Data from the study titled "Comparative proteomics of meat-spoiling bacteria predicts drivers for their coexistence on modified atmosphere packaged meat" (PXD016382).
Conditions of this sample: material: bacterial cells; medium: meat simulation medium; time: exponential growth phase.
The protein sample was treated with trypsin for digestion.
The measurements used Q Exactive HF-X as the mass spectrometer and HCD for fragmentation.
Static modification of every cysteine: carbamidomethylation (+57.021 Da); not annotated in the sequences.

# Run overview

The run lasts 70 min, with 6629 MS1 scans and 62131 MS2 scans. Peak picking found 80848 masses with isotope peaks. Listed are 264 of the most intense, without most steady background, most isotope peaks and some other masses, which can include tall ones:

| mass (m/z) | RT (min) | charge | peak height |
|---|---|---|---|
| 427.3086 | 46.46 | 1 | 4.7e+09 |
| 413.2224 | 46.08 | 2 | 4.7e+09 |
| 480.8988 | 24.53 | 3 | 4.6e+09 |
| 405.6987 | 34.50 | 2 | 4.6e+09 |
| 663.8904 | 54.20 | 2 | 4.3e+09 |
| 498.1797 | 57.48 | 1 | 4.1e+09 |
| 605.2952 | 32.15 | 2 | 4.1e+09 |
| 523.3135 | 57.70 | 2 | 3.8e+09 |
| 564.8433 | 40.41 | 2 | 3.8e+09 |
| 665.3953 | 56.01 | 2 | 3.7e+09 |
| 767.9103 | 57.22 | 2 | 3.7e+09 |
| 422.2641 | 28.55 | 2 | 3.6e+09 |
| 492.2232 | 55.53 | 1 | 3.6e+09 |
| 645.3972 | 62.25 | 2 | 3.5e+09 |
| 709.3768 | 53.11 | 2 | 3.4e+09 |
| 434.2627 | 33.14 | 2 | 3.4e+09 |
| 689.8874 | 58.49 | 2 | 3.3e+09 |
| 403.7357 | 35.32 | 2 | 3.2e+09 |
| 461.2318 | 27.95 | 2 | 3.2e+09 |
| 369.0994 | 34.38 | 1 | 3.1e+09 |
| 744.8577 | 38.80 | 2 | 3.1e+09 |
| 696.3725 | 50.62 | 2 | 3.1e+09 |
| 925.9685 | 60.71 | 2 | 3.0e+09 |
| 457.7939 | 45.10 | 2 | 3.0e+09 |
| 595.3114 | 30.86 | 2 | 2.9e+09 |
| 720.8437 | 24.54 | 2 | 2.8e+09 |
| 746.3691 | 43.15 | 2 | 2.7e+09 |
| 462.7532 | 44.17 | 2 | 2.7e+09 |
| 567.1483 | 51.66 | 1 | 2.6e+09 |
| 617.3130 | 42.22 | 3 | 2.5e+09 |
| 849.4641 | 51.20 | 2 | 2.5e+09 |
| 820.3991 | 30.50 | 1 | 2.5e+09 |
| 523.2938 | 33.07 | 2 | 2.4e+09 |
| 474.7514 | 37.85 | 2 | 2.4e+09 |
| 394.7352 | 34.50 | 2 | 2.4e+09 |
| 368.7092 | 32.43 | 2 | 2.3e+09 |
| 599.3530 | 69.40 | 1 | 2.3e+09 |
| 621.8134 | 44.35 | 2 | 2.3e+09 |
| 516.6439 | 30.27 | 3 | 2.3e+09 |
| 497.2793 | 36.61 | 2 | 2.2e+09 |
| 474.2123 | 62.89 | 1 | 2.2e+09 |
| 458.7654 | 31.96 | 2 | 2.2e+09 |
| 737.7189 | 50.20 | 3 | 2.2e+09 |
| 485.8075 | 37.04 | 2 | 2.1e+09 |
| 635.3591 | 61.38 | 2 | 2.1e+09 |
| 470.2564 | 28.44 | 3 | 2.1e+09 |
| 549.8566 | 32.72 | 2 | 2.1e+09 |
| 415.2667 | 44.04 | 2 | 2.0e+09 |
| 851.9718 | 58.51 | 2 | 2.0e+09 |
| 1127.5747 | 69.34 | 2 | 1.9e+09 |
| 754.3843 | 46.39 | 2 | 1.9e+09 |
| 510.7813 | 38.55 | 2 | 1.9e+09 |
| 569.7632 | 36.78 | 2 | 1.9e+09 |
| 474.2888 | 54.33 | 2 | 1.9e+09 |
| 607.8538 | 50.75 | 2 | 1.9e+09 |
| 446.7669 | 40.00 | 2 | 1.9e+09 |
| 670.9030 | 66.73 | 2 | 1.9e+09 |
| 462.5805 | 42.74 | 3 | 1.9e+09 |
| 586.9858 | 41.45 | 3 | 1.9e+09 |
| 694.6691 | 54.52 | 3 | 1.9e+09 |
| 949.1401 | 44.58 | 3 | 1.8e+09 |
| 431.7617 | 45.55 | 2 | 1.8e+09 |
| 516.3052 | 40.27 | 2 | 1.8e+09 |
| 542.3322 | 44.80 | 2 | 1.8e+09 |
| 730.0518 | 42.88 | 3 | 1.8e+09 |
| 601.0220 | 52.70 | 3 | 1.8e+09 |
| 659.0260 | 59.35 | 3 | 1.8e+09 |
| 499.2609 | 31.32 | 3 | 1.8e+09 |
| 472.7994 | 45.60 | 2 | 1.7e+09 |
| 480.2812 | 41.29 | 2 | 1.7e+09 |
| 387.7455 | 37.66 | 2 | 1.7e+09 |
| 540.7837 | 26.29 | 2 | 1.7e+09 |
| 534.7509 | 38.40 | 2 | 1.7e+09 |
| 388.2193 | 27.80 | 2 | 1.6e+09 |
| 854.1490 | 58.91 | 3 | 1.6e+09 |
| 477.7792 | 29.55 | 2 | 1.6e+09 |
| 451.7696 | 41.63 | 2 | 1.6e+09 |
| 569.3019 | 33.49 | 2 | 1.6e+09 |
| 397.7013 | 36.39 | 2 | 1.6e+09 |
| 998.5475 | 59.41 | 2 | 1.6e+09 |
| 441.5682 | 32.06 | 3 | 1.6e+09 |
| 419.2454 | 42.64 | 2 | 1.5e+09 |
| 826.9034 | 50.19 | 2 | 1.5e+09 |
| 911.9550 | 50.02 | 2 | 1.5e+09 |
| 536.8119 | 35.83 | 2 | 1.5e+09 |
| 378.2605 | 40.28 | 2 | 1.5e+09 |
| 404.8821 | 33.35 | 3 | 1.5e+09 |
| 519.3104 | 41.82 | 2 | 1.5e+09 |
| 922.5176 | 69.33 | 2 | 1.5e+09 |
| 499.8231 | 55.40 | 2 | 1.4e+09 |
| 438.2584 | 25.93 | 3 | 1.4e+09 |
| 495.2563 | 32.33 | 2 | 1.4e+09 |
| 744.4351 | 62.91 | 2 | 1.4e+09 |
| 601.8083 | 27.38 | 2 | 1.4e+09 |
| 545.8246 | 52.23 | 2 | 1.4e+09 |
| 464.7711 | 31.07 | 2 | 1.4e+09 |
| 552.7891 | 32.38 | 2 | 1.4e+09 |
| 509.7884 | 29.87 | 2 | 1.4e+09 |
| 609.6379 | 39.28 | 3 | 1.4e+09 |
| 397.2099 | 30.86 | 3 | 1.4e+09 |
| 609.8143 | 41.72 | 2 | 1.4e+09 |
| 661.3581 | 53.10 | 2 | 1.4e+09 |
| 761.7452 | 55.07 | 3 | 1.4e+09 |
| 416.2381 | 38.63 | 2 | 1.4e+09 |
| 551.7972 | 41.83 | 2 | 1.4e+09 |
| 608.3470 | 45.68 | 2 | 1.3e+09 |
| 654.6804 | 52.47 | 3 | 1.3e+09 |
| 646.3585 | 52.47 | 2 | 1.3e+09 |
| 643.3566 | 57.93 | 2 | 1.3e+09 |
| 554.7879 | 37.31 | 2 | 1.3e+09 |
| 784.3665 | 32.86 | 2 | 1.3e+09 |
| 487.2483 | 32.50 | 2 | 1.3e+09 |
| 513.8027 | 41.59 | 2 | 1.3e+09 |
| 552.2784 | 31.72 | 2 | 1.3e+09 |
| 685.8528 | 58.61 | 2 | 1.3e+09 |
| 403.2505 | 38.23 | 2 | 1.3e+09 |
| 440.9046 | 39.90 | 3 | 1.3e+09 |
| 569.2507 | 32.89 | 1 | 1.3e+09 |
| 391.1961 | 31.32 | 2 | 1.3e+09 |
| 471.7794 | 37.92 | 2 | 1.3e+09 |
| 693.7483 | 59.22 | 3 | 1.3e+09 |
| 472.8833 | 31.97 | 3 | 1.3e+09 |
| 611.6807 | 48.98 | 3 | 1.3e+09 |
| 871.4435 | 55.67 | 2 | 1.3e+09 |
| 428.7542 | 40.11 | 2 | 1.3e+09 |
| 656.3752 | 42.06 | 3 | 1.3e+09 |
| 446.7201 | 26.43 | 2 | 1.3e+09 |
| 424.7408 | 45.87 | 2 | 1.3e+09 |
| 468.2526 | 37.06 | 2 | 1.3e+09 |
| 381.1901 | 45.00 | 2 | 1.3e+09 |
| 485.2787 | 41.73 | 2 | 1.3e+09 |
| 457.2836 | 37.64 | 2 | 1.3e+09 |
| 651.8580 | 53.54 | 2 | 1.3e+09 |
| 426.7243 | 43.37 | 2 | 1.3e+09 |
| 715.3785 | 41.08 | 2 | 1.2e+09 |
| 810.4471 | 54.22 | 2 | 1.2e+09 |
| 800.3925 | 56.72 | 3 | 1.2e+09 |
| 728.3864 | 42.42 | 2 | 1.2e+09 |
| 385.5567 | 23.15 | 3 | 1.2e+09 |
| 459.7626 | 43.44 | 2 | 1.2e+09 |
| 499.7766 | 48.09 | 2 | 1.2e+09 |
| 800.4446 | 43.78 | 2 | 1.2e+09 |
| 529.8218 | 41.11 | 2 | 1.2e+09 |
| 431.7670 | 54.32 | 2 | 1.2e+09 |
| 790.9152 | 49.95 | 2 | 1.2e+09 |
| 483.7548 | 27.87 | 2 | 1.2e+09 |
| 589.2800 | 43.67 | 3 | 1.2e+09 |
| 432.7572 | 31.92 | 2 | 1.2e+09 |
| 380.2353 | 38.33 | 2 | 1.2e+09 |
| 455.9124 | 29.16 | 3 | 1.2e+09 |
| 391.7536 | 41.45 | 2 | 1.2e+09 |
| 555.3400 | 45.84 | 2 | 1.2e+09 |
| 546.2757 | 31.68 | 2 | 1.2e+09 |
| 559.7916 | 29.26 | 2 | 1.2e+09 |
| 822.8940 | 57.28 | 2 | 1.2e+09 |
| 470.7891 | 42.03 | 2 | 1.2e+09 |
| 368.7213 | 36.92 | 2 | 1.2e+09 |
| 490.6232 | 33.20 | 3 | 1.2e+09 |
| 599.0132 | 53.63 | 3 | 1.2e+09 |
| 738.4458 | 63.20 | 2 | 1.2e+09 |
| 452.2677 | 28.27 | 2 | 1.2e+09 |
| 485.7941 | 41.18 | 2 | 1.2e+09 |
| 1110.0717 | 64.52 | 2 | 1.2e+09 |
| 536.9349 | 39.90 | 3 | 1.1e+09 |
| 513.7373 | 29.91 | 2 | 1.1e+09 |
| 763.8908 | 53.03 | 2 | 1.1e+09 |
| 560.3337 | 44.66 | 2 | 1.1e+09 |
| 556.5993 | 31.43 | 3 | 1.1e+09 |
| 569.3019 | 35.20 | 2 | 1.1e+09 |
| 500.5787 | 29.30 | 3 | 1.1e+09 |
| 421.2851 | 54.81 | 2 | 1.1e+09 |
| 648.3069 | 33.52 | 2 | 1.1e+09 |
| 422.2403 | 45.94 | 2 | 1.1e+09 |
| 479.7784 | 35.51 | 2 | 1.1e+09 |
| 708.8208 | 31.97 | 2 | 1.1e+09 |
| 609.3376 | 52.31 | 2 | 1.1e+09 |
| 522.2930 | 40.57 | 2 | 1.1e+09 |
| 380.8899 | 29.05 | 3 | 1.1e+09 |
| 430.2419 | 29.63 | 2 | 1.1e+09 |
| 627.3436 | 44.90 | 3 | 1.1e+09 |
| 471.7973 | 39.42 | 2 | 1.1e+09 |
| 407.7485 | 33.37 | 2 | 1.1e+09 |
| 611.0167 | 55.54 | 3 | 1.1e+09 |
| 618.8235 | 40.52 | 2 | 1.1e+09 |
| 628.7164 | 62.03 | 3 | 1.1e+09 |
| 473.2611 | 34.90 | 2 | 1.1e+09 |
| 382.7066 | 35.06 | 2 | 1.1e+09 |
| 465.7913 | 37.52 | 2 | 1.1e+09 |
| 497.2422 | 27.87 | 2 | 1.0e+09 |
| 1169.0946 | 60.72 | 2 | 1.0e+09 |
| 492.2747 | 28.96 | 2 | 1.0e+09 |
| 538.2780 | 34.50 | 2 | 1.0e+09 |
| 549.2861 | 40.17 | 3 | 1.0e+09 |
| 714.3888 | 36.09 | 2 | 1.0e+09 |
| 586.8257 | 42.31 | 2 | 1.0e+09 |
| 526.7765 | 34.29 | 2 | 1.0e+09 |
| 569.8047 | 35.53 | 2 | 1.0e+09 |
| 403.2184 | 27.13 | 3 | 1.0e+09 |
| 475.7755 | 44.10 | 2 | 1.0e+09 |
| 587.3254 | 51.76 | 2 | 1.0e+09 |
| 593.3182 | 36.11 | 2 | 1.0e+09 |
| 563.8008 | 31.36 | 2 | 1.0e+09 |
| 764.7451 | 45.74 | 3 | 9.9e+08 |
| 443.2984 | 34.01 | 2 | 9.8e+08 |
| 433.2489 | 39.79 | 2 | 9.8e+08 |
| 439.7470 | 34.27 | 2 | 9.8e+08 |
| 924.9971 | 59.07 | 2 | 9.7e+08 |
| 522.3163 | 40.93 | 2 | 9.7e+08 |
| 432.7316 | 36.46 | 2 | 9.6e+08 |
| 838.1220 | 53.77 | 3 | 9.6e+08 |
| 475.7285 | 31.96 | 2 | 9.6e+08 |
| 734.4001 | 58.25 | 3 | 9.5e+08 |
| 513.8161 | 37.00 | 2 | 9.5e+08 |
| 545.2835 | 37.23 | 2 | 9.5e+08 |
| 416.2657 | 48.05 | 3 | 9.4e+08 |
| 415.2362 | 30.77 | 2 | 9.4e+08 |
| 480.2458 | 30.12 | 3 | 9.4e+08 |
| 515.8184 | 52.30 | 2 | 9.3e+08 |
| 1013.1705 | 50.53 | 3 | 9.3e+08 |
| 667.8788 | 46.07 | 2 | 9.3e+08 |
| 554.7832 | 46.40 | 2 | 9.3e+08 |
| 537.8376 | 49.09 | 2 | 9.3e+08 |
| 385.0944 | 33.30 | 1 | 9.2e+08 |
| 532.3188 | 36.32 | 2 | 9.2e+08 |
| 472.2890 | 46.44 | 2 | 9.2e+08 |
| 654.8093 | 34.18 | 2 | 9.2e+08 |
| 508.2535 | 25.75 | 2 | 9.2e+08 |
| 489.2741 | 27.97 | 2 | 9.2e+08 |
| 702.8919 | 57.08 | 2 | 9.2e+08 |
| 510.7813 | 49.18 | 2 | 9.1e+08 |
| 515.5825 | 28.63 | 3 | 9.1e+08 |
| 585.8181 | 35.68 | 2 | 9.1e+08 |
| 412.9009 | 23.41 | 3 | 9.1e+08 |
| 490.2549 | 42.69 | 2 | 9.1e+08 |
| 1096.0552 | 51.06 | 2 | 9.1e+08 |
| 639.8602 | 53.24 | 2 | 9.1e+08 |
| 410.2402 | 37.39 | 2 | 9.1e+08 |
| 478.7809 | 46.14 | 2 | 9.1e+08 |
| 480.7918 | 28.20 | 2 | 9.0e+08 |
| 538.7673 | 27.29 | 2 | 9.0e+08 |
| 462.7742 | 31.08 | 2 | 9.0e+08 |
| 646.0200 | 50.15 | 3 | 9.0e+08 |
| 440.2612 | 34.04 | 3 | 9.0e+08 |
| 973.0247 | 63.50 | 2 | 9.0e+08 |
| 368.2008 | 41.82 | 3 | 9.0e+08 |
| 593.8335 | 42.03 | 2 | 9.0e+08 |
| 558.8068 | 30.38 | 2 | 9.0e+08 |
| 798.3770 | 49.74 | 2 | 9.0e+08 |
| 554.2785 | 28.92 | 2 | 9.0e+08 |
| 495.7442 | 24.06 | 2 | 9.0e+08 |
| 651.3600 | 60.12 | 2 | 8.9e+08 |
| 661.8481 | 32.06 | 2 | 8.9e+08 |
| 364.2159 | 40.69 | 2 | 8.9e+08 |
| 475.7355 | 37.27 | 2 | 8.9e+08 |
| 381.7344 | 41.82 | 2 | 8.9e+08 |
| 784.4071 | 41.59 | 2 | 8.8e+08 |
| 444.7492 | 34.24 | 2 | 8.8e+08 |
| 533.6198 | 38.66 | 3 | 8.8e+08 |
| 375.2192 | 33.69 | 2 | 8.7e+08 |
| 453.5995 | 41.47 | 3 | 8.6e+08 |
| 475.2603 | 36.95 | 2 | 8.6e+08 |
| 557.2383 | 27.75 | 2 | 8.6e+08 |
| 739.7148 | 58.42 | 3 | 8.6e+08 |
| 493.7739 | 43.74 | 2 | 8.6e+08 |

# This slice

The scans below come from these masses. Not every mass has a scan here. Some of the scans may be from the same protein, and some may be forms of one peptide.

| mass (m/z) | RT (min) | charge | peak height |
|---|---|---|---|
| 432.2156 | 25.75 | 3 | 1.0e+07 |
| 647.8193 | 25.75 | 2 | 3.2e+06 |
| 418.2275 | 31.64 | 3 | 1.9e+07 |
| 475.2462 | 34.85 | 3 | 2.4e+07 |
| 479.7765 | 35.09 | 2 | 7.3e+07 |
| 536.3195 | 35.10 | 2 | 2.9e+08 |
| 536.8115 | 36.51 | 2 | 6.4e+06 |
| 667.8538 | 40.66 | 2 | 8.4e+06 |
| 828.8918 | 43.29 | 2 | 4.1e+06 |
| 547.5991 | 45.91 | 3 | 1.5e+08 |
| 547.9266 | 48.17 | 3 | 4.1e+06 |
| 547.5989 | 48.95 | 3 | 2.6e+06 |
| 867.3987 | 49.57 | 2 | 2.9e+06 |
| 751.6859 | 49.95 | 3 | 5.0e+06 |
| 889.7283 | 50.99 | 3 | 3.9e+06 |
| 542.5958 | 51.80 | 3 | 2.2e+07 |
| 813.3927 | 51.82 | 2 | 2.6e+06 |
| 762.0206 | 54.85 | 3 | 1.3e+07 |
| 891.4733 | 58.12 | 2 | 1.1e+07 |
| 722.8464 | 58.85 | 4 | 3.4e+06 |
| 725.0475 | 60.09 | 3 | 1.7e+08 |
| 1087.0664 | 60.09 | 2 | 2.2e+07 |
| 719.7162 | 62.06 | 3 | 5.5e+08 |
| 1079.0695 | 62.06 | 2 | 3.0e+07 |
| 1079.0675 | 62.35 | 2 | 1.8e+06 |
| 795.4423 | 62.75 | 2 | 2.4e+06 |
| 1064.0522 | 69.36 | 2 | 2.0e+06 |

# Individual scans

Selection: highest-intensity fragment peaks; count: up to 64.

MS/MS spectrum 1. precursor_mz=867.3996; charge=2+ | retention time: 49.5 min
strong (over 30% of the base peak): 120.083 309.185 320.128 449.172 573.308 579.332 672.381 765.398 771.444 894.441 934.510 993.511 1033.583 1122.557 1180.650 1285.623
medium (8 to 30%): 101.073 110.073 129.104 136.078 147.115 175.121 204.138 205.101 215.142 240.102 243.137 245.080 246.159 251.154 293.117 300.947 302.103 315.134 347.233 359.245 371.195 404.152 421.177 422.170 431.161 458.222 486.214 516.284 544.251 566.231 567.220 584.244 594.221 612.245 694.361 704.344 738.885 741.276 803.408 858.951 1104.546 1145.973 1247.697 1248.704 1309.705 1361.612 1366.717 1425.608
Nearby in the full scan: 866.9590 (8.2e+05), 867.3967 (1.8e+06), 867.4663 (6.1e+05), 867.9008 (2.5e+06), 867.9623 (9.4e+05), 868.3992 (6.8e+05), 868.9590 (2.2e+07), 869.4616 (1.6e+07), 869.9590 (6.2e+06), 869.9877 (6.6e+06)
Fragment matches: {"y(1)": 175.121, "y(2)": 246.159, "y(3)": 359.245, "y(5)": 579.332, "y(6)": 694.361, "y(7)": 765.398, "y(8)": 894.441, "y(9)": 993.511, "y(10)": 1122.557, "y(11)": 1285.623, "b(2)": 205.101, "b(3)": 320.128, "b(4)": 449.172, "b(6)": 741.276, "y(10)-18": 1104.546, "b(4)-18": 431.161, "b(5)-18": 594.221, "a(4)": 421.177, "int DE": 245.080, "int EY": 293.117, "int GDE": 302.103, "Imm-F": 120.083, "Imm-Y": 136.078}
Peptide: FGDEYEVEADGYLAR
Conf.: high
Other candidates: none close
From: Peptide deformylase (def, A0AAW9JU44)

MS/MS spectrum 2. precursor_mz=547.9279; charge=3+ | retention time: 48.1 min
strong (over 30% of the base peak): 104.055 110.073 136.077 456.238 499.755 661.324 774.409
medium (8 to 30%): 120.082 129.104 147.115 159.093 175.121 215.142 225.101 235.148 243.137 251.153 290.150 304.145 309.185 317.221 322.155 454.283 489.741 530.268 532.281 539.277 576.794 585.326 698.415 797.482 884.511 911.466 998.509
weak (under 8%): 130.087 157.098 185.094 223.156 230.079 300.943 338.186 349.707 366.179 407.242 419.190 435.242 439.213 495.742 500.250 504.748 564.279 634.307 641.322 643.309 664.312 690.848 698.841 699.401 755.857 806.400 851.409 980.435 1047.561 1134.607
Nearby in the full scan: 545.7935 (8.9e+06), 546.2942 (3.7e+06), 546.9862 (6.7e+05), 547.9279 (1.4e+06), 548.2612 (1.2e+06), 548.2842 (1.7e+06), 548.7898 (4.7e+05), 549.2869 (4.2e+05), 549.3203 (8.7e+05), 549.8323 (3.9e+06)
Fragment matches: {"y(1)": 147.115, "y(3)": 317.221, "y(4)": 454.283, "y(5)": 585.326, "y(6)": 698.415, "y(6)^2+": 349.707, "y(7)": 797.482, "y(8)": 884.511, "y(9)": 1047.561, "y(10)": 1134.607, "y(11)^2+": 641.322, "y(12)^2+": 698.841, "y(13)^2+": 755.857, "y(1)-18": 129.104, "y(1)-17": 130.087, "int LMHG": 439.213, "Imm-M": 104.055, "Imm-H": 110.073, "Imm-Y": 136.077}
Peptide: MNN[+0.9840]M[+15.9949]SYSVLMHGLK
Conf.: medium
Other candidates: MN[+0.9840]NM[+15.9949]SYSVLMHGLK [very low]
These differ only in where the modification sits.
From: Large ribosomal subunit protein bL20 (rplT, A0AAW9K674)

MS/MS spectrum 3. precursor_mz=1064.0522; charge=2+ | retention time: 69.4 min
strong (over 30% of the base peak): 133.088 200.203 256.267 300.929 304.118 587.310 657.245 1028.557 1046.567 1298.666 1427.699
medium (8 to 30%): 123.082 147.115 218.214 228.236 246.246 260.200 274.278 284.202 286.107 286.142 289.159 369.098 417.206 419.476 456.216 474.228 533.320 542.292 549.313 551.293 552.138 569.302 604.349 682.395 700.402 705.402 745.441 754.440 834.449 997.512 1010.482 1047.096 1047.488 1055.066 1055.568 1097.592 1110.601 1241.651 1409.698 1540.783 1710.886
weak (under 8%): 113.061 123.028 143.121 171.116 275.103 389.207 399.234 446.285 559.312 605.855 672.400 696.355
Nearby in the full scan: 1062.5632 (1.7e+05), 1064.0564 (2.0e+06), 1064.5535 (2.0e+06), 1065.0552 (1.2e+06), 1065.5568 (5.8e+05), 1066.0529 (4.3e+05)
Fragment matches: {"y(1)": 147.115, "y(2)": 260.200, "y(3)": 446.285, "y(4)": 533.320, "y(5)": 604.349, "y(6)": 705.402, "y(7)": 834.449, "y(8)": 997.512, "y(9)": 1110.601, "y(10)": 1241.651, "y(11)": 1298.666, "y(12)": 1427.699, "y(13)": 1540.783, "y(15)": 1710.886, "b(3)": 304.118, "b(4)": 417.206, "b(5)": 474.228, "b(6)": 587.310, "b(7)": 700.402, "y(12)-18": 1409.698, "b(3)-18": 286.107, "b(5)-18": 456.216, "b(6)-18": 569.302, "b(7)-18": 682.395, "a(4)": 389.207, "a(7)": 672.400, "precursor-18^2+": 1055.066, "int LGL": 284.202, "int DLG": 286.142, "precursor-18^2+ iso1": 1055.568}
Peptide: TSDLGLIEGMLYETASWLK
Conf.: high
Other candidates: none close
From: GNAT family N-acetyltransferase (RAK27_00005, A0AAW9JWF8)

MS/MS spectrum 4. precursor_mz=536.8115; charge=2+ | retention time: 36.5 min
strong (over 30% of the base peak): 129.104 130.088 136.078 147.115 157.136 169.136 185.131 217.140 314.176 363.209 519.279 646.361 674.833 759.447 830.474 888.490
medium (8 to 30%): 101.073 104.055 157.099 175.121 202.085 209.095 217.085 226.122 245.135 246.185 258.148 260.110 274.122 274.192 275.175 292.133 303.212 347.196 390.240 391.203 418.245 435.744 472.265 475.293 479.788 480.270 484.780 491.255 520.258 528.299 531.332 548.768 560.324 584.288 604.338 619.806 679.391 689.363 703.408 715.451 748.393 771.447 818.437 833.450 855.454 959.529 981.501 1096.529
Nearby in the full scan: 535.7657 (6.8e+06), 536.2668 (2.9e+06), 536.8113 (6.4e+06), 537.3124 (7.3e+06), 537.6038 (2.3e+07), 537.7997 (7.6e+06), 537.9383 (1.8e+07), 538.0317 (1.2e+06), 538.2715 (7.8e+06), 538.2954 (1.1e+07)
Fragment matches: {"y(1)": 147.115, "y(3)": 418.245, "y(4)": 531.332, "y(5)": 646.361, "y(6)": 759.447, "y(7)": 888.490, "y(8)": 959.529, "y(8)^2+": 480.270, "b(2)": 185.131, "b(3)": 314.176, "y(1)-18": 129.104, "y(1)-17": 130.088, "y(7)-18^2+": 435.744, "a(2)": 157.136, "precursor-17^2+": 528.299}
Peptide: LAEIDIN[+0.9840]RK
Conf.: high
Other candidates: none close
From: Large ribosomal subunit protein bL20 (rplT, A0AAW9K674)

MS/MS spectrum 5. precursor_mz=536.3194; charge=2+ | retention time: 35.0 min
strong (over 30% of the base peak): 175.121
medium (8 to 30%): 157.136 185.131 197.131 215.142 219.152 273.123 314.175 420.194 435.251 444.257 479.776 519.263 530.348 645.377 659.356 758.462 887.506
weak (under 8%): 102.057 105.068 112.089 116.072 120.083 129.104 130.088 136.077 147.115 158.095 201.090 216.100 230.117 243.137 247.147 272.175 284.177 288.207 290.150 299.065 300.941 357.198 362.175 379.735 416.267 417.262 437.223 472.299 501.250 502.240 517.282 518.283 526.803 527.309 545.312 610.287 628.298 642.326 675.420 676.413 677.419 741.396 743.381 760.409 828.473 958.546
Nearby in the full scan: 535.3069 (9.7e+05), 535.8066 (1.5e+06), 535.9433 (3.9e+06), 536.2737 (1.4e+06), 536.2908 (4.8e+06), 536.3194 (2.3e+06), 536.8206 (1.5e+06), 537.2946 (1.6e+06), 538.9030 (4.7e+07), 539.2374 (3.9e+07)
Against scan 4, the neutral mass is about 0.98 Da lighter. The peaks in common include scan 4's b(2), b(3) and y(1). Shifted by that mass: scan 4's y(3) to 417.262, y(4) to 530.348, y(5) to 645.377, y(6) to 758.462, y(7) to 887.506.
Fragment matches: {"y(1)": 147.115, "y(3)": 417.262, "y(4)": 530.348, "y(5)": 645.377, "y(6)": 758.462, "y(6)^2+": 379.735, "y(7)": 887.506, "y(7)^2+": 444.257, "y(8)": 958.546, "y(8)^2+": 479.776, "b(2)": 185.131, "b(3)": 314.175, "y(1)-18": 129.104, "y(1)-17": 130.088, "y(7)-18^2+": 435.251, "a(2)": 157.136, "precursor-18^2+": 527.309, "Imm-E": 102.057, "Imm-R-17": 112.089}
Peptide: LAEIDINRK
Conf.: high
Other candidates: none close
From: Large ribosomal subunit protein bL20 (rplT, A0AAW9K674)

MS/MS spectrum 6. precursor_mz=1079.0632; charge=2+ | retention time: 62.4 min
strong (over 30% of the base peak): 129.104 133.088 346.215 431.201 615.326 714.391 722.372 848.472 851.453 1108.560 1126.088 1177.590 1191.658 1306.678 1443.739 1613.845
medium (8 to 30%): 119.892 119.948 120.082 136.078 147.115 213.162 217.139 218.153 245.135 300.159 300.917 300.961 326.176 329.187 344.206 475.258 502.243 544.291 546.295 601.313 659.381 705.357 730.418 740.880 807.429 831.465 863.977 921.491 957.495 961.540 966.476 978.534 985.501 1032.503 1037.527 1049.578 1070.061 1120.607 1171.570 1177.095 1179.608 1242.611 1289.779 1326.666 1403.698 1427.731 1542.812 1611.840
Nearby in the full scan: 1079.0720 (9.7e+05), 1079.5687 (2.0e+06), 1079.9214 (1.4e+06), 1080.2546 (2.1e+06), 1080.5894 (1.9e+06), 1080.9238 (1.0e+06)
Fragment matches: {"y(1)": 147.115, "y(2)": 218.153, "y(3)": 346.215, "y(4)": 475.258, "y(5)": 546.295, "y(6)": 659.381, "y(7)": 730.418, "y(8)": 831.465, "y(9)": 978.534, "y(10)": 1049.578, "y(11)": 1120.607, "y(12)": 1191.658, "y(13)": 1306.678, "y(14)": 1443.739, "y(14)^2+": 722.372, "y(15)": 1542.812, "y(16)": 1613.845, "y(16)^2+": 807.429, "y(17)^2+": 863.977, "y(18)^2+": 921.491, "b(2)": 245.135, "b(4)": 431.201, "b(5)": 544.291, "b(6)": 615.326, "b(7)": 714.391, "b(8)": 851.453, "b(9)": 966.476, "b(10)": 1037.527, "b(11)": 1108.560, "b(12)": 1179.608, "b(13)": 1326.666, "b(14)": 1427.731, "b(16)": 1611.840, "y(1)-18": 129.104, "y(3)-17": 329.187, "b(14)-18^2+": 705.357, "b(15)-18^2+": 740.880, "a(2)": 217.139, "precursor-18^2+": 1070.061, "int LAD": 300.159, "Imm-F": 120.082}
Peptide: MLADIAVHDAAAFTALAEQAK
Conf.: fairly high
Other candidates: none close
From: Large ribosomal subunit protein bL20 (rplT, A0AAW9K674)

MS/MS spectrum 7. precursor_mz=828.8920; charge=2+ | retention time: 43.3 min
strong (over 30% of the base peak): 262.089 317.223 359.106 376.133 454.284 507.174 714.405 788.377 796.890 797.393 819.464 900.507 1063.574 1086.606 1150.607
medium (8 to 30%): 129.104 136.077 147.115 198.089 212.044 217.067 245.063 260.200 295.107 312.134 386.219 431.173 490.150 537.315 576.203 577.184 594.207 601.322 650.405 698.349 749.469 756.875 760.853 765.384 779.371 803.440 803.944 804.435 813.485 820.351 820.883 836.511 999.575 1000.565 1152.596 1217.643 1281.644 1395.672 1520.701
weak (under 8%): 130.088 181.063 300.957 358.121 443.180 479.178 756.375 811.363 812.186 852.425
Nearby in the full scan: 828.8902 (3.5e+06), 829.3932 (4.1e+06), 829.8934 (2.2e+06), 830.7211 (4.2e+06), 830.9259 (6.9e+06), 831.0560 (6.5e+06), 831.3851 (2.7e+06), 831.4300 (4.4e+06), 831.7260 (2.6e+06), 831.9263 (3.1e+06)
Fragment matches: {"y(1)": 147.115, "y(2)": 260.200, "y(3)": 317.223, "y(4)": 454.284, "y(5)": 601.322, "y(6)": 714.405, "y(7)": 813.485, "y(8)": 900.507, "y(9)": 1063.574, "y(10)": 1150.607, "y(11)": 1281.644, "y(12)^2+": 698.349, "b(2)": 262.089, "b(3)": 376.133, "b(4)": 507.174, "b(5)": 594.207, "y(1)-18": 129.104, "y(1)-17": 130.088, "y(6)-64": 650.405, "y(8)-64": 836.511, "y(9)-64": 999.575, "y(10)-64": 1086.606, "y(11)-64": 1217.643, "b(2)-64": 198.089, "b(2)-17": 245.063, "b(3)-64": 312.134, "b(3)-18": 358.121, "b(3)-17": 359.106, "b(4)-17": 490.150, "b(5)-18": 576.203, "b(5)-17": 577.184, "a(4)": 479.178, "precursor-64^2+": 796.890, "Imm-Y": 136.077, "precursor-64^2+ iso1": 797.393}
Peptide: M[+15.9949]NNMSYSVLM[+15.9949]HGLK
Conf.: high
Other candidates: none close
From: Large ribosomal subunit protein bL20 (rplT, A0AAW9K674)

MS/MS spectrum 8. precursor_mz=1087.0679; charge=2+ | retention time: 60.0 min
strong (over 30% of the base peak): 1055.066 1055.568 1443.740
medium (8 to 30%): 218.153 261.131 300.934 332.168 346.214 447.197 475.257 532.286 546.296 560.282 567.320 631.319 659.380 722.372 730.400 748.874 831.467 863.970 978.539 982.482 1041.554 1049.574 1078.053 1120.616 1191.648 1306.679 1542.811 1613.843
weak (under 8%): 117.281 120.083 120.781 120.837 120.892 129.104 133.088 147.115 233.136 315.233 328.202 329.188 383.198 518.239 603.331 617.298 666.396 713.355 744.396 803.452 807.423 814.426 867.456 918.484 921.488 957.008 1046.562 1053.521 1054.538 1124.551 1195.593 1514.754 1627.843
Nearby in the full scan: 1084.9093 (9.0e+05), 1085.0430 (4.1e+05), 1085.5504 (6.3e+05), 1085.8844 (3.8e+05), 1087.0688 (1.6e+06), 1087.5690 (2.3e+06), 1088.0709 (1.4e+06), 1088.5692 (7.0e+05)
Relative to scan 6, this peptide measures about 16.01 Da heavier. Shared peaks include scan 6's y(13), y(14), y(14)^2+, y(15), y(16), y(16)^2+, y(17)^2+ and y(18)^2+. Shifted by that mass: that scan's b(8) to 867.456, b(9) to 982.482, b(10) to 1053.521, b(11) to 1124.551, b(12) to 1195.593.
Fragment matches: {"y(1)": 147.115, "y(2)": 218.153, "y(3)": 346.214, "y(4)": 475.257, "y(5)": 546.296, "y(6)": 659.380, "y(8)": 831.467, "y(9)": 978.539, "y(10)": 1049.574, "y(11)": 1120.616, "y(12)": 1191.648, "y(13)": 1306.679, "y(14)": 1443.740, "y(14)^2+": 722.372, "y(15)": 1542.811, "y(16)": 1613.843, "y(16)^2+": 807.423, "y(17)^2+": 863.970, "y(18)^2+": 921.488, "y(19)^2+": 957.008, "b(2)": 261.131, "b(3)": 332.168, "b(4)": 447.197, "b(5)": 560.282, "b(6)": 631.319, "b(8)": 867.456, "b(9)": 982.482, "b(10)": 1053.521, "b(11)": 1124.551, "b(12)": 1195.593, "b(15)": 1514.754, "b(16)": 1627.843, "b(16)^2+": 814.426, "y(1)-18": 129.104, "y(3)-18": 328.202, "y(3)-17": 329.188, "b(4)-64": 383.198, "b(6)-64": 567.320, "b(8)-64": 803.452, "b(9)-64": 918.484, "b(14)-18^2+": 713.355, "b(15)-18^2+": 748.874, "a(2)": 233.136, "a(5)": 532.286, "precursor-64^2+": 1055.066, "precursor-18^2+": 1078.053, "Imm-F": 120.083, "precursor-64^2+ iso1": 1055.568}
Peptide: M[+15.9949]LADIAVHDAAAFTALAEQAK
Conf.: high
Other candidates: none close
From: Large ribosomal subunit protein bL20 (rplT, A0AAW9K674)

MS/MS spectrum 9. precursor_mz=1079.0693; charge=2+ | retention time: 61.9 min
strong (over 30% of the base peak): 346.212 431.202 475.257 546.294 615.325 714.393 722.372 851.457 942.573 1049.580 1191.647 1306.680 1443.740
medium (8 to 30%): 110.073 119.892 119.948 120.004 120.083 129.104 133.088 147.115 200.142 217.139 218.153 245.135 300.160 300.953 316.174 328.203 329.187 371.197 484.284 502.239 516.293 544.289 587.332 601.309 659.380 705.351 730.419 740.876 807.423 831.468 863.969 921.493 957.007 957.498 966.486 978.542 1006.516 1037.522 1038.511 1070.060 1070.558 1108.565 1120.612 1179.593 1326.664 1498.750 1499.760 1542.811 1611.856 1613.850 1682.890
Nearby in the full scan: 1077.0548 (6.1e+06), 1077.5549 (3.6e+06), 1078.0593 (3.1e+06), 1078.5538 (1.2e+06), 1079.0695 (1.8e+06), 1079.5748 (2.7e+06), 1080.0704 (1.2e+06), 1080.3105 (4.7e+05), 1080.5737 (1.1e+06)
The same precursor as scan 6 and at about the same time. Recurring here: that scan's y(13), y(14), y(14)^2+, y(15), y(16), y(16)^2+, y(17)^2+ and y(18)^2+.
Fragment matches: {"y(1)": 147.115, "y(2)": 218.153, "y(3)": 346.212, "y(4)": 475.257, "y(5)": 546.294, "y(6)": 659.380, "y(7)": 730.419, "y(8)": 831.468, "y(9)": 978.542, "y(10)": 1049.580, "y(11)": 1120.612, "y(12)": 1191.647, "y(13)": 1306.680, "y(14)": 1443.740, "y(14)^2+": 722.372, "y(15)": 1542.811, "y(16)": 1613.850, "y(16)^2+": 807.423, "y(17)^2+": 863.969, "y(18)^2+": 921.493, "y(19)^2+": 957.007, "b(2)": 245.135, "b(3)": 316.174, "b(4)": 431.202, "b(5)": 544.289, "b(6)": 615.325, "b(7)": 714.393, "b(8)": 851.457, "b(9)": 966.486, "b(10)": 1037.522, "b(11)": 1108.565, "b(12)": 1179.593, "b(13)": 1326.664, "b(15)": 1498.750, "b(16)": 1611.856, "b(17)": 1682.890, "y(1)-18": 129.104, "y(2)-18": 200.142, "y(3)-18": 328.203, "y(3)-17": 329.187, "y(10)-18^2+": 516.293, "y(12)-18^2+": 587.332, "b(14)-18^2+": 705.351, "b(15)-18^2+": 740.876, "a(2)": 217.139, "precursor-18^2+": 1070.060, "precursor-17^2+": 1070.558, "int LAD": 300.160, "int ADIA": 371.197, "Imm-H": 110.073, "Imm-F": 120.083, "b(15) iso1": 1499.760}
Peptide: MLADIAVHDAAAFTALAEQAK
Conf.: high
Other candidates: none close
From: Large ribosomal subunit protein bL20 (rplT, A0AAW9K674)

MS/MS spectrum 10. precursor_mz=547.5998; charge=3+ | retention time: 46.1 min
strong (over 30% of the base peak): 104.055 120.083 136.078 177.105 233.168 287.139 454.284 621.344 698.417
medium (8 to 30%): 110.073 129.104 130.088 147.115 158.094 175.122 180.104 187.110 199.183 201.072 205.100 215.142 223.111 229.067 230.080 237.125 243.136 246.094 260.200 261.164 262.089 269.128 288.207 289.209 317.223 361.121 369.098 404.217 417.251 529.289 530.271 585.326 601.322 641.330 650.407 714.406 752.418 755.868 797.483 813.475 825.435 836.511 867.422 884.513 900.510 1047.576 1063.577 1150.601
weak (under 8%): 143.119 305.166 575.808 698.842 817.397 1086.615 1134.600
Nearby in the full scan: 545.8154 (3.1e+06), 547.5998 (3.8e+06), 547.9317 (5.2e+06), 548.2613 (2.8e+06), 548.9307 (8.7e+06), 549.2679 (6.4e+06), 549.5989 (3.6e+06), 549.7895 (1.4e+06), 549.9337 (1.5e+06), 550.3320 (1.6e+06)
Relative to scan 7, the neutral mass is about 15.99 Da lighter. Shared peaks include that scan's y(3), y(4), y(5), y(6), y(7), y(8), y(9) and y(10). Moved by the same mass: that scan's b(2) to 246.094.
Fragment matches: {"y(1)": 147.115, "y(2)": 260.200, "y(3)": 317.223, "y(4)": 454.284, "y(5)": 601.322, "y(6)": 714.406, "y(7)": 813.475, "y(8)": 900.510, "y(9)": 1063.577, "y(10)": 1150.601, "y(10)^2+": 575.808, "y(11)^2+": 641.330, "b(2)": 246.094, "y(1)-18": 129.104, "y(1)-17": 130.088, "y(6)-64": 650.407, "y(8)-64": 836.511, "y(10)-64": 1086.615, "b(2)-17": 229.067, "Imm-M": 104.055, "Imm-H": 110.073, "Imm-Y": 136.078}
Peptide: MNNMSYSVLM[+15.9949]HGLK
Conf.: fairly high
Other candidates: none close
From: Large ribosomal subunit protein bL20 (rplT, A0AAW9K674)

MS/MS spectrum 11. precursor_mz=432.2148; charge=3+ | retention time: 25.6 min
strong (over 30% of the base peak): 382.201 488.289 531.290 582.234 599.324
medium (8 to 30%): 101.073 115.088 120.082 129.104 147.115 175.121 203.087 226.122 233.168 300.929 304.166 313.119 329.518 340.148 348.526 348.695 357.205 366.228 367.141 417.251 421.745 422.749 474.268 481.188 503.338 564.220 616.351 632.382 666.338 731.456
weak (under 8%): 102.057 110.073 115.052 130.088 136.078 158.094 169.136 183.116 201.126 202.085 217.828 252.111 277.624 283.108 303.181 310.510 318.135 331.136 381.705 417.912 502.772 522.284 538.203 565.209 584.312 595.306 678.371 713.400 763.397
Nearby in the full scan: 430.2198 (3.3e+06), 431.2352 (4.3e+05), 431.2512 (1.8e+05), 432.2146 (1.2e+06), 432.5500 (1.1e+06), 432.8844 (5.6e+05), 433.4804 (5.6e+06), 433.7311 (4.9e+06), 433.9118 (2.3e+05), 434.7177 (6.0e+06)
Fragment matches: {"y(1)": 175.121, "y(2)": 304.166, "y(3)": 417.251, "y(4)": 488.289, "y(5)": 616.351, "y(6)": 713.400, "y(6)^2+": 357.205, "b(3)": 367.141, "b(4)": 481.188, "b(5)": 582.234, "b(6)^2+": 340.148, "y(1)-17": 158.094, "y(5)-17": 599.324, "y(6)-17^2+": 348.695, "b(5)-18": 564.220, "b(5)-17": 565.209, "b(5)-17^2+": 283.108, "a(2)": 202.085, "Imm-Q": 101.073, "Imm-E": 102.057, "Imm-H": 110.073}
Peptide: DNHNTPQAIER
Conf.: high
Other candidates: none close
From: GNAT family N-acetyltransferase (RAK27_00005, A0AAW9JWF8)

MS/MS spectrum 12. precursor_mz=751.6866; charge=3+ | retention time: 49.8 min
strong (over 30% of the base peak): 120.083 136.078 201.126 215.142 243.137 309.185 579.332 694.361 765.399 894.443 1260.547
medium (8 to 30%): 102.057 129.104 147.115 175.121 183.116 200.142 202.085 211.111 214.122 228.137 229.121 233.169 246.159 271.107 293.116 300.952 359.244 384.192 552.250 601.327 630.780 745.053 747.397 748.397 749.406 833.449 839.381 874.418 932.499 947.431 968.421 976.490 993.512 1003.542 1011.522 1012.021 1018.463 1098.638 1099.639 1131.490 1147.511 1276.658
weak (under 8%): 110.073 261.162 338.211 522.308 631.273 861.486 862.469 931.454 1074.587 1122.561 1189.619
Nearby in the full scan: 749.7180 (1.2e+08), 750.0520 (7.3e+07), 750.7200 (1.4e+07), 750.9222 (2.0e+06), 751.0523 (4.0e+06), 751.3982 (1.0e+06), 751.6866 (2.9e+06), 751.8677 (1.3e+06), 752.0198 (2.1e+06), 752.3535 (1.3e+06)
Relative to scan 1, this peptide measures about 519.25 Da heavier. Shared peaks include that scan's y(2), y(3), y(5), y(6), y(7), y(8), y(9) and y(10). Moved by the same mass: that scan's b(3) to 839.381 (b(7) here), b(4) to 968.421 (b(8) here).
Fragment matches: {"y(1)": 175.121, "y(2)": 246.159, "y(3)": 359.244, "y(4)": 522.308, "y(5)": 579.332, "y(6)": 694.361, "y(7)": 765.399, "y(8)": 894.443, "y(9)": 993.512, "y(10)": 1122.561, "b(7)": 839.381, "b(8)": 968.421, "b(9)": 1131.490, "y(9)-17": 976.490, "Imm-E": 102.057, "Imm-F": 120.083, "Imm-Y": 136.078}
Peptide: FTDRFGDEYEVEADGYLAR
Conf.: high
Other candidates: none close
From: Peptide deformylase (def, A0AAW9JU44)

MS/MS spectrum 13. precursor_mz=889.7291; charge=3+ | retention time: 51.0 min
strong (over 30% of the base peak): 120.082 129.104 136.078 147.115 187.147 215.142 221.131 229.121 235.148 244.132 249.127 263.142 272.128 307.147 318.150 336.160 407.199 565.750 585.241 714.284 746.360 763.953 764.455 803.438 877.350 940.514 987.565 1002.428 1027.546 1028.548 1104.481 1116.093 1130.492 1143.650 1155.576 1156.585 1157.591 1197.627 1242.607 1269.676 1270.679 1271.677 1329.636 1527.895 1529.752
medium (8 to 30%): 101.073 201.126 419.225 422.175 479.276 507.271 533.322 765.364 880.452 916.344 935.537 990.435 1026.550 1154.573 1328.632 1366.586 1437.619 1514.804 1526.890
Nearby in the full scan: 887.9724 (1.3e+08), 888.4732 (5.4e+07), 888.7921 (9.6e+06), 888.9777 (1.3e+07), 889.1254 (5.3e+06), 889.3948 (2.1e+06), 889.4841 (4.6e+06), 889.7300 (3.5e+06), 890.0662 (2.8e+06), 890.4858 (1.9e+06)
Fragment matches: {"y(1)": 147.115, "y(2)": 307.147, "y(3)": 422.175, "y(4)": 585.241, "y(5)": 714.284, "y(6)": 877.350, "y(7)": 990.435, "y(8)": 1104.481, "y(10)": 1366.586, "y(11)": 1437.619, "b(2)": 215.142, "b(9)": 1002.428, "b(10)": 1130.492, "b(10)^2+": 565.750, "y(1)-18": 129.104, "a(2)": 187.147, "Imm-Q": 101.073, "Imm-F": 120.082, "Imm-Y": 136.078}
Peptide: TIYDHDAGEQVADFNLYEYDCK as its M+1 isotope
Conf.: high
Other candidates: none close
From: GNAT family N-acetyltransferase (RAK27_00005, A0AAW9JWF8)

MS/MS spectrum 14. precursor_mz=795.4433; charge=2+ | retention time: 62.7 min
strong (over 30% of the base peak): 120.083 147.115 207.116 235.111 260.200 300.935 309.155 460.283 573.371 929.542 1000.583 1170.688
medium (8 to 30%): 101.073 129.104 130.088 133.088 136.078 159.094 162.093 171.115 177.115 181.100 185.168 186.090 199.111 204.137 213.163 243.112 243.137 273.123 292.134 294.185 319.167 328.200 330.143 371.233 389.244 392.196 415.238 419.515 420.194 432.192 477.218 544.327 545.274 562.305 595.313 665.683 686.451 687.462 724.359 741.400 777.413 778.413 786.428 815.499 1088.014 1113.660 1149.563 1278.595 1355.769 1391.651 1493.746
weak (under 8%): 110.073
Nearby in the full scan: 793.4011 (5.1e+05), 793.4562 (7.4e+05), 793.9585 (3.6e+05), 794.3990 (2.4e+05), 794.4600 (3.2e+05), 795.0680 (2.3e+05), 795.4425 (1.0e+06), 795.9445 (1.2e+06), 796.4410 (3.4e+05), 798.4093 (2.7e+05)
Fragment matches: {"y(1)": 147.115, "y(2)": 260.200, "y(3)": 389.244, "y(4)": 460.283, "y(5)": 573.371, "y(6)": 686.451, "y(7)": 815.499, "y(8)": 929.542, "y(9)": 1000.583, "y(10)": 1113.660, "y(11)": 1170.688, "y(13)": 1355.769, "b(2)": 235.111, "b(3)": 292.134, "b(4)": 420.194, "b(5)": 477.218, "y(1)-18": 129.104, "y(1)-17": 130.088, "y(3)-18": 371.233, "a(2)": 207.116, "a(4)": 392.196, "precursor-18^2+": 786.428, "int GI": 171.115, "int GQ": 186.090, "int GQG": 243.112, "int EI": 243.137, "int SGQ": 273.123, "int SGQG": 330.143, "Imm-Q": 101.073, "Imm-F": 120.083}
Peptide: FSGQGIANEILAEIK
Conf.: high
Other candidates: none close
From: GNAT family N-acetyltransferase (RAK27_00005, A0AAW9JWF8)

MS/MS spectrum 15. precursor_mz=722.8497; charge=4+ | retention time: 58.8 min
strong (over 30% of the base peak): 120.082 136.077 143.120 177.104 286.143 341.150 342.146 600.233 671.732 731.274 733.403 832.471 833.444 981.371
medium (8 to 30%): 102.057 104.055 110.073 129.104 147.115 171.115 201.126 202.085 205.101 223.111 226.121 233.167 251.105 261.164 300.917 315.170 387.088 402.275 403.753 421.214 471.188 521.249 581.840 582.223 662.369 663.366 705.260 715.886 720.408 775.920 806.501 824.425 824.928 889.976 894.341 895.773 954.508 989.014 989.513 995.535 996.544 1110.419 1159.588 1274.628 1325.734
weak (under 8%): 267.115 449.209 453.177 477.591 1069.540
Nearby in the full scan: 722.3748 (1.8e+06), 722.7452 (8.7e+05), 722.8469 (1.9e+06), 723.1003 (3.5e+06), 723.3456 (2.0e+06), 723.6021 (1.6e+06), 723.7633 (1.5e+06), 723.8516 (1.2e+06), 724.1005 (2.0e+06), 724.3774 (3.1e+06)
Fragment matches: {"y(3)": 342.146, "y(4)": 471.188, "y(5)": 600.233, "y(6)": 731.274, "y(7)": 894.341, "y(8)": 981.371, "y(9)": 1110.419, "b(2)": 261.164, "b(11)": 1325.734, "b(11)^2+": 663.366, "b(13)^2+": 775.920, "b(14)^2+": 833.444, "b(15)^2+": 889.976, "b(16)^2+": 954.508, "y(4)-18": 453.177, "y(5)-18": 582.223, "b(14)-18^2+": 824.425, "b(14)-17^2+": 824.928, "b(17)-18^2+": 989.014, "b(17)-17^2+": 989.513, "a(2)": 233.167, "int SY-28": 223.111, "int PQ": 226.121, "int SY": 251.105, "int DPQ": 341.150, "Imm-E": 102.057, "Imm-M": 104.055, "Imm-H": 110.073, "Imm-F": 120.082, "Imm-Y": 136.077}
Peptide: LFTDKIIEHIDPQDLESYMEEHGE
Conf.: fairly high
Other candidates: none close
From: Peptide deformylase (def, A0AAW9JU44)
Probable second peptide in the scan: GLDYYVAMEAALK (2+), giving y(1) 147.115, b(2) 171.115, b(3) 286.143, y(4) 402.275, b(4) 449.209, y(7) 733.403, y(8) 832.471, y(9) 995.535

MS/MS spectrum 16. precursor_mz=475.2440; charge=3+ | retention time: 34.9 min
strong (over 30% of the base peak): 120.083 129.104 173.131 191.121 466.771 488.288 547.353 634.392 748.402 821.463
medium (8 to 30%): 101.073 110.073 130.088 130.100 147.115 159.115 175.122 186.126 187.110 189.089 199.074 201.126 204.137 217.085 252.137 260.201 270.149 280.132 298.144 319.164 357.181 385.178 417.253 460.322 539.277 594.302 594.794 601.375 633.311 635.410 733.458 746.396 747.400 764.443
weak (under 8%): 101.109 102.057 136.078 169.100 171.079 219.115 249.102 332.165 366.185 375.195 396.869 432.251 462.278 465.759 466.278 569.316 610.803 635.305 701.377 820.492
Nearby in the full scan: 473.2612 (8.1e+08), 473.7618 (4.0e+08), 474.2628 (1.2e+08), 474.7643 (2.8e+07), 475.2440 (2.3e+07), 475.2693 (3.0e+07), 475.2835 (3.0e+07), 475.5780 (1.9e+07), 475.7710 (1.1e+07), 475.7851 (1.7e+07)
Fragment matches: {"y(1)": 147.115, "y(2)": 204.137, "y(3)": 319.164, "y(4)": 432.251, "y(5)": 569.316, "y(9)^2+": 539.277, "b(2)": 219.115, "b(10)^2+": 610.803, "y(1)-18": 129.104, "y(1)-17": 130.088, "y(2)-17": 187.110, "y(10)-18^2+": 594.302, "y(10)-17^2+": 594.794, "a(2)": 191.121, "int HLD": 366.185, "Imm-Q": 101.073, "Imm-K": 101.109, "Imm-E": 102.057, "Imm-H": 110.073, "Imm-F": 120.083}
Peptide: AFQHEIEHLDGK
Conf.: high
Other candidates: none close
From: Peptide deformylase (def, A0AAW9JU44)
Probable second peptide in the scan: KGYLAIER (2+), giving y(1) 175.122, b(2) 186.126, y(3) 417.253, b(4) 462.278, y(4) 488.288, y(5) 601.375, y(6) 764.443, y(7) 821.463

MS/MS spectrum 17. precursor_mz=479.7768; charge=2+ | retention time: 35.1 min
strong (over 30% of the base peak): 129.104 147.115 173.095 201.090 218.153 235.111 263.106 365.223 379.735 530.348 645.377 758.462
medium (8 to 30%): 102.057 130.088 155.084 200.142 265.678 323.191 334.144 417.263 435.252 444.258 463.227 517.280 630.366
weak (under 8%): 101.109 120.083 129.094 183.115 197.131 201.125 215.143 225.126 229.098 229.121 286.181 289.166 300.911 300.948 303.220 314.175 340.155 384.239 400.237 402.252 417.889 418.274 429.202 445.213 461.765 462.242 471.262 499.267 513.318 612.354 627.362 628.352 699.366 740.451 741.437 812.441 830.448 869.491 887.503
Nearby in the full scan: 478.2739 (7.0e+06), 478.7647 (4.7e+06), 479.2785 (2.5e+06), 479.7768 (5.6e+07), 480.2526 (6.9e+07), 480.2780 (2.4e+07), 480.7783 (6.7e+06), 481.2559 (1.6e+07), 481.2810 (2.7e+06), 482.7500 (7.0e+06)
Against scan 5, this peptide measures about 113.09 Da lighter. The two peak together, so the shorter may have broken off the longer in the ion source. Shared peaks include scan 5's y(1), y(3), y(4), y(5), y(6), y(6)^2+, y(7) and y(7)^2+. Moved by the same mass: scan 5's b(3) to 201.090 (b(2) here).
Fragment matches: {"y(1)": 147.115, "y(2)": 303.220, "y(3)": 417.263, "y(4)": 530.348, "y(4)^2+": 265.678, "y(5)": 645.377, "y(5)^2+": 323.191, "y(6)": 758.462, "y(6)^2+": 379.735, "y(7)": 887.503, "y(7)^2+": 444.258, "b(2)": 201.090, "b(3)": 314.175, "b(4)": 429.202, "b(7)": 812.441, "y(1)-18": 129.104, "y(1)-17": 130.088, "y(3)-17": 400.237, "y(4)-17": 513.318, "y(5)-18": 627.362, "y(5)-17": 628.352, "y(6)-18": 740.451, "y(6)-17": 741.437, "y(7)-18": 869.491, "y(7)-18^2+": 435.252, "a(2)": 173.095, "a(3)": 286.181, "precursor-17^2+": 471.262, "int ID-28": 201.125, "int ID": 229.121, "int INR": 384.239, "int DINR": 499.267, "Imm-K": 101.109, "Imm-E": 102.057}
Peptide: AEIDINRK
Conf.: high
Other candidates: none close
From: Large ribosomal subunit protein bL20 (rplT, A0AAW9K674)

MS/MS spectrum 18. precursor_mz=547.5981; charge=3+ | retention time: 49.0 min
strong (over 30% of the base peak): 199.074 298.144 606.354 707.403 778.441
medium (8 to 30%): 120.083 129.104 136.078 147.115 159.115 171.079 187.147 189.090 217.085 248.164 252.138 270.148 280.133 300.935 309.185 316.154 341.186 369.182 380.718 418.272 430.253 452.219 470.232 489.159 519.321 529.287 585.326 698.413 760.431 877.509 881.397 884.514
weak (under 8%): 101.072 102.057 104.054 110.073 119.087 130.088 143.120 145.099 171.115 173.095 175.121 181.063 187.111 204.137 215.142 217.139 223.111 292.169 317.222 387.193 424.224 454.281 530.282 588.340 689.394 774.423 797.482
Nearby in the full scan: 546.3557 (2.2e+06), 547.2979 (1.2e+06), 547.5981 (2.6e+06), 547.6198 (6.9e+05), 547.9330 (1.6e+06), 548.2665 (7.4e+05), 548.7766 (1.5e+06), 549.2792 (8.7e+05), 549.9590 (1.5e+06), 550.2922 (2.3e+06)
The same precursor as scan 10, but 3 min later. A modification may sit on another residue here, which would move the fragments between the two sites. The peaks in common include that scan's y(1), y(3) and y(4).
Fragment matches: {"y(1)": 147.115, "y(3)": 317.222, "y(3)^2+": 159.115, "y(4)": 454.281, "y(5)": 585.326, "y(6)": 698.413, "y(7)": 797.482, "y(8)": 884.514, "y(1)-18": 129.104, "y(1)-17": 130.088, "Imm-M": 104.054, "Imm-H": 110.073, "Imm-Y": 136.078}
Peptide: MNNM[+15.9949]SYSVLMHGLK
Conf.: medium
Other candidates: M[+15.9949]NNMSYSVLMHGLK [very low]
These differ only in where the modification sits.
From: Large ribosomal subunit protein bL20 (rplT, A0AAW9K674)

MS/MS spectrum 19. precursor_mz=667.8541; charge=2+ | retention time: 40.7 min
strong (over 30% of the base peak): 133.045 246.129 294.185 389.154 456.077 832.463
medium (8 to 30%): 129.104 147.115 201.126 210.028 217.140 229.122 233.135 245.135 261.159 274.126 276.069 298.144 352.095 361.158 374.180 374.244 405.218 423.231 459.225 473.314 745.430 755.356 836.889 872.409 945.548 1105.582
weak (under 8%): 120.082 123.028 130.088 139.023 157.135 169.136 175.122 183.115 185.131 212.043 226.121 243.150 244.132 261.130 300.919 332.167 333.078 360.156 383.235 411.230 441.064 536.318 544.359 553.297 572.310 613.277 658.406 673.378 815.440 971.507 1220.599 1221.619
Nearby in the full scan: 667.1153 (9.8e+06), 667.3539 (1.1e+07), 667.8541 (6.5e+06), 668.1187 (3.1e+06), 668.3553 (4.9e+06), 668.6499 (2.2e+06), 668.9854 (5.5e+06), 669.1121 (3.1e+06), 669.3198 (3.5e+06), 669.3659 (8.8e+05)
Fragment matches: {"y(1)": 147.115, "y(2)": 261.159, "y(3)": 374.244, "y(4)": 473.314, "y(7)": 745.430, "y(8)": 832.463, "y(9)": 945.548, "y(10)": 1105.582, "y(10)^2+": 553.297, "y(11)": 1220.599, "b(2)": 229.122, "b(3)": 389.154, "y(1)-18": 129.104, "y(1)-17": 130.088, "y(2)-18": 243.150, "y(2)-17": 244.132, "y(8)-17": 815.440, "a(2)": 201.126, "a(3)": 361.158, "int SSNA": 360.156, "Imm-C(cam)": 133.045}
Peptide: LDCISSNAVLNK as its M+1 isotope
Conf.: high
Other candidates: none close
From: GNAT family N-acetyltransferase (RAK27_00005, A0AAW9JWF8)

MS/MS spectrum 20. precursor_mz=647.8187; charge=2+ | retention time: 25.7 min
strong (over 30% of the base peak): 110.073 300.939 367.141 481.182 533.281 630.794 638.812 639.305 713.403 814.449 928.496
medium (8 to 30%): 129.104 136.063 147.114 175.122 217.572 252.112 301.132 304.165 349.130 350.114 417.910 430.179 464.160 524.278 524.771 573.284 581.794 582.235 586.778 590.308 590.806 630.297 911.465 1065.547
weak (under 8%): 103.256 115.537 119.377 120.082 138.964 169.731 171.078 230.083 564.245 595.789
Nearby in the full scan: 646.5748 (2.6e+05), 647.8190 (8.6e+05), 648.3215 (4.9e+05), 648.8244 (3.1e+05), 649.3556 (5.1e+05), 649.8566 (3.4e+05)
The same neutral mass as scan 11, at another charge and at about the same time. The peaks in common include scan 11's b(3), b(4), b(5), y(1), y(2) and y(6).
Fragment matches: {"y(1)": 175.122, "y(2)": 304.165, "y(6)": 713.403, "y(7)": 814.449, "y(8)": 928.496, "y(9)": 1065.547, "y(9)^2+": 533.281, "y(10)^2+": 590.308, "b(2)": 230.083, "b(3)": 367.141, "b(4)": 481.182, "b(5)": 582.235, "y(8)-17": 911.465, "y(9)-18^2+": 524.278, "y(9)-17^2+": 524.771, "y(10)-17^2+": 581.794, "b(3)-18": 349.130, "b(3)-17": 350.114, "b(4)-17": 464.160, "precursor-18^2+": 638.812, "precursor-17^2+": 639.305, "int NH": 252.112, "Imm-H": 110.073, "y(10)^2+ iso1": 590.806}
Peptide: DNHNTPQAIER
Conf.: high
Other candidates: none close
From: GNAT family N-acetyltransferase (RAK27_00005, A0AAW9JWF8)

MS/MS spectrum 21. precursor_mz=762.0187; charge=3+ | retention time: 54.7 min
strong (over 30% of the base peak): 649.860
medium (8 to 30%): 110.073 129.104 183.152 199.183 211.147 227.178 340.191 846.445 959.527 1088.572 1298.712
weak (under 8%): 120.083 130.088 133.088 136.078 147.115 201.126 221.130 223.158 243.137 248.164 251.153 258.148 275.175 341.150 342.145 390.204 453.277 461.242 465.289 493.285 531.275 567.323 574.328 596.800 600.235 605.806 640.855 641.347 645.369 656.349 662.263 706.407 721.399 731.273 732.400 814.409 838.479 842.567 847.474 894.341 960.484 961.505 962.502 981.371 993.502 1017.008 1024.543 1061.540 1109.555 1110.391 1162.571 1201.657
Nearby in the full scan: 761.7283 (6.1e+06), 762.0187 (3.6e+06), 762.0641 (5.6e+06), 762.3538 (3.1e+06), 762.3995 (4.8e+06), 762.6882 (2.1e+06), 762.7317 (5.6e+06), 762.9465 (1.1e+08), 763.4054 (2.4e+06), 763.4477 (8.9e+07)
Compared with scan 15, the neutral mass is about 604.34 Da lighter. The peaks in common include scan 15's y(3), y(5), y(6), y(7) and y(8). Moved by the same mass, divided by the ion's charge: scan 15's b(11) to 721.399 (b(6) here), b(14)^2+ to 531.275 (b(9)^2+ here).
Fragment matches: {"y(3)": 342.145, "y(5)": 600.235, "y(6)": 731.273, "y(7)": 894.341, "y(8)": 981.371, "b(2)": 227.178, "b(4)": 493.285, "b(6)": 721.399, "b(9)": 1061.540, "b(9)^2+": 531.275, "a(2)": 199.183, "a(4)": 465.289, "int DPQ": 341.150, "Imm-H": 110.073, "Imm-Y": 136.078}
Peptide: IIEHIDPQDLESYMEEHGE
Conf.: high
Other candidates: none close
From: Peptide deformylase (def, A0AAW9JU44)
Probable second peptide in the scan: IIPLELNSALADQK (2+), giving y(1) 147.115, y(2) 275.175, y(3) 390.204, y(4) 461.242, y(5) 574.328, y(6) 645.369, y(7) 732.400, y(8) 846.445, y(9) 959.527, y(10) 1088.572, y(11) 1201.657, y(12) 1298.712

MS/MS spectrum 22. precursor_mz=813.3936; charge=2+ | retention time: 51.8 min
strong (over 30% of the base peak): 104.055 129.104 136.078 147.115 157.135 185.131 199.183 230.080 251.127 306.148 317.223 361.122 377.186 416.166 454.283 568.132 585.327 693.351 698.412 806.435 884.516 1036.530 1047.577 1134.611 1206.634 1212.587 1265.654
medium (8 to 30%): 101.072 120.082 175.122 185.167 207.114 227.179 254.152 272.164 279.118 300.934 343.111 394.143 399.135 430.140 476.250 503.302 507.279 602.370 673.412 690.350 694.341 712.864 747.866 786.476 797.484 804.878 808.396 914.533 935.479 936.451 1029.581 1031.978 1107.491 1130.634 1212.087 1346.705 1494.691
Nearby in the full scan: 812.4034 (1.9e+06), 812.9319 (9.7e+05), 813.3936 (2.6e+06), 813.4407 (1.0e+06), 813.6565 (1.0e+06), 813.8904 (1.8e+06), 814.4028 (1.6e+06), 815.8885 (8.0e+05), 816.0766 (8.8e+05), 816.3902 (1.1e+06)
Against scan 10, the neutral mass is about 15.00 Da lighter. The peaks in common include that scan's y(1), y(3) and y(4).
Fragment matches: {"y(1)": 147.115, "y(3)": 317.223, "y(4)": 454.283, "y(5)": 585.327, "y(6)": 698.412, "y(7)": 797.484, "y(8)": 884.516, "y(9)": 1047.577, "y(10)": 1134.611, "y(11)": 1265.654, "y(12)^2+": 690.350, "y(13)^2+": 747.866, "b(3)": 361.122, "y(1)-18": 129.104, "y(9)-18": 1029.581, "b(3)-18": 343.111, "precursor-17^2+": 804.878, "Imm-M": 104.055, "Imm-Y": 136.078}
Peptide: MN[+0.9840]NMSYSVLMHGLK
Conf.: fairly high
Other candidates: MNN[+0.9840]MSYSVLMHGLK [very low]
These differ only in where the modification sits.
From: Large ribosomal subunit protein bL20 (rplT, A0AAW9K674)

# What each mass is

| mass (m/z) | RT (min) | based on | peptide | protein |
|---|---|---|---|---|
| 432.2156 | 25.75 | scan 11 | DNHNTPQAIER | GNAT family N-acetyltransferase (A0AAW9JWF8) |
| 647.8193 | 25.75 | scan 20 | DNHNTPQAIER | GNAT family N-acetyltransferase (A0AAW9JWF8) |
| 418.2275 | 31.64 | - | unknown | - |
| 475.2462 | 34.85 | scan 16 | AFQHEIEHLDGK | def |
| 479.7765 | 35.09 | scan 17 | AEIDINRK | rplT |
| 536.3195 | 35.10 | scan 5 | LAEIDINRK | rplT |
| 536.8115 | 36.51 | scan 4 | LAEIDIN[+0.9840]RK | rplT |
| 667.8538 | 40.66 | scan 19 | LDCISSNAVLNK as its M+1 isotope | GNAT family N-acetyltransferase (A0AAW9JWF8) |
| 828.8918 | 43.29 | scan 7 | M[+15.9949]NNMSYSVLM[+15.9949]HGLK | rplT |
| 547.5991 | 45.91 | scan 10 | MNNMSYSVLM[+15.9949]HGLK | rplT |
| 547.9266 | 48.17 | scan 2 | MNN[+0.9840]M[+15.9949]SYSVLMHGLK (site uncertain) | rplT |
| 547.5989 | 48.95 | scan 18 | MNNM[+15.9949]SYSVLMHGLK (site uncertain) | rplT |
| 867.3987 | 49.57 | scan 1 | FGDEYEVEADGYLAR | def |
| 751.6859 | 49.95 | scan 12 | FTDRFGDEYEVEADGYLAR | def |
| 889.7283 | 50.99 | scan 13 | TIYDHDAGEQVADFNLYEYDCK as its M+1 isotope | GNAT family N-acetyltransferase (A0AAW9JWF8) |
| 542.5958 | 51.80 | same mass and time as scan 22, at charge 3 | MN[+0.9840]NMSYSVLMHGLK (site uncertain) | rplT |
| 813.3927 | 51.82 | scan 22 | MN[+0.9840]NMSYSVLMHGLK (site uncertain) | rplT |
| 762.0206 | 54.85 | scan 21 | IIEHIDPQDLESYMEEHGE | def |
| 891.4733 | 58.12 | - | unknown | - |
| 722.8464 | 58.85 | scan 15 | LFTDKIIEHIDPQDLESYMEEHGE | def |
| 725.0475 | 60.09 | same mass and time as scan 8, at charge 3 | M[+15.9949]LADIAVHDAAAFTALAEQAK | rplT |
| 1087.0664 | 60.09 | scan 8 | M[+15.9949]LADIAVHDAAAFTALAEQAK | rplT |
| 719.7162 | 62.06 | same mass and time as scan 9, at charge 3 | MLADIAVHDAAAFTALAEQAK | rplT |
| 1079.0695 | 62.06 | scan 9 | MLADIAVHDAAAFTALAEQAK | rplT |
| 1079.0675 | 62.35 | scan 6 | MLADIAVHDAAAFTALAEQAK | rplT |
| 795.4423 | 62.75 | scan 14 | FSGQGIANEILAEIK | GNAT family N-acetyltransferase (A0AAW9JWF8) |
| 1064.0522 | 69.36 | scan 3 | TSDLGLIEGMLYETASWLK | GNAT family N-acetyltransferase (A0AAW9JWF8) |

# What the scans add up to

- Scans 1, 12, 15, 16 and 21: 5 peptides of Peptide deformylase (def, A0AAW9JU44). These scans cover residues 110-164 of its 164 residues.
- Scans 2, 4, 5, 6, 7, 8, 9, 10, 17, 18 and 22: 4 peptides of Large ribosomal subunit protein bL20 (rplT, A0AAW9K674). These scans cover residues 71-114 of its 119 residues.
- Scans 3, 11, 13, 14, 19 and 20: 5 peptides of GNAT family N-acetyltransferase (RAK27_00005, A0AAW9JWF8). These scans cover residues 12-30, 45-55, 105-119, 132-143 and 155-176 of its 176 residues.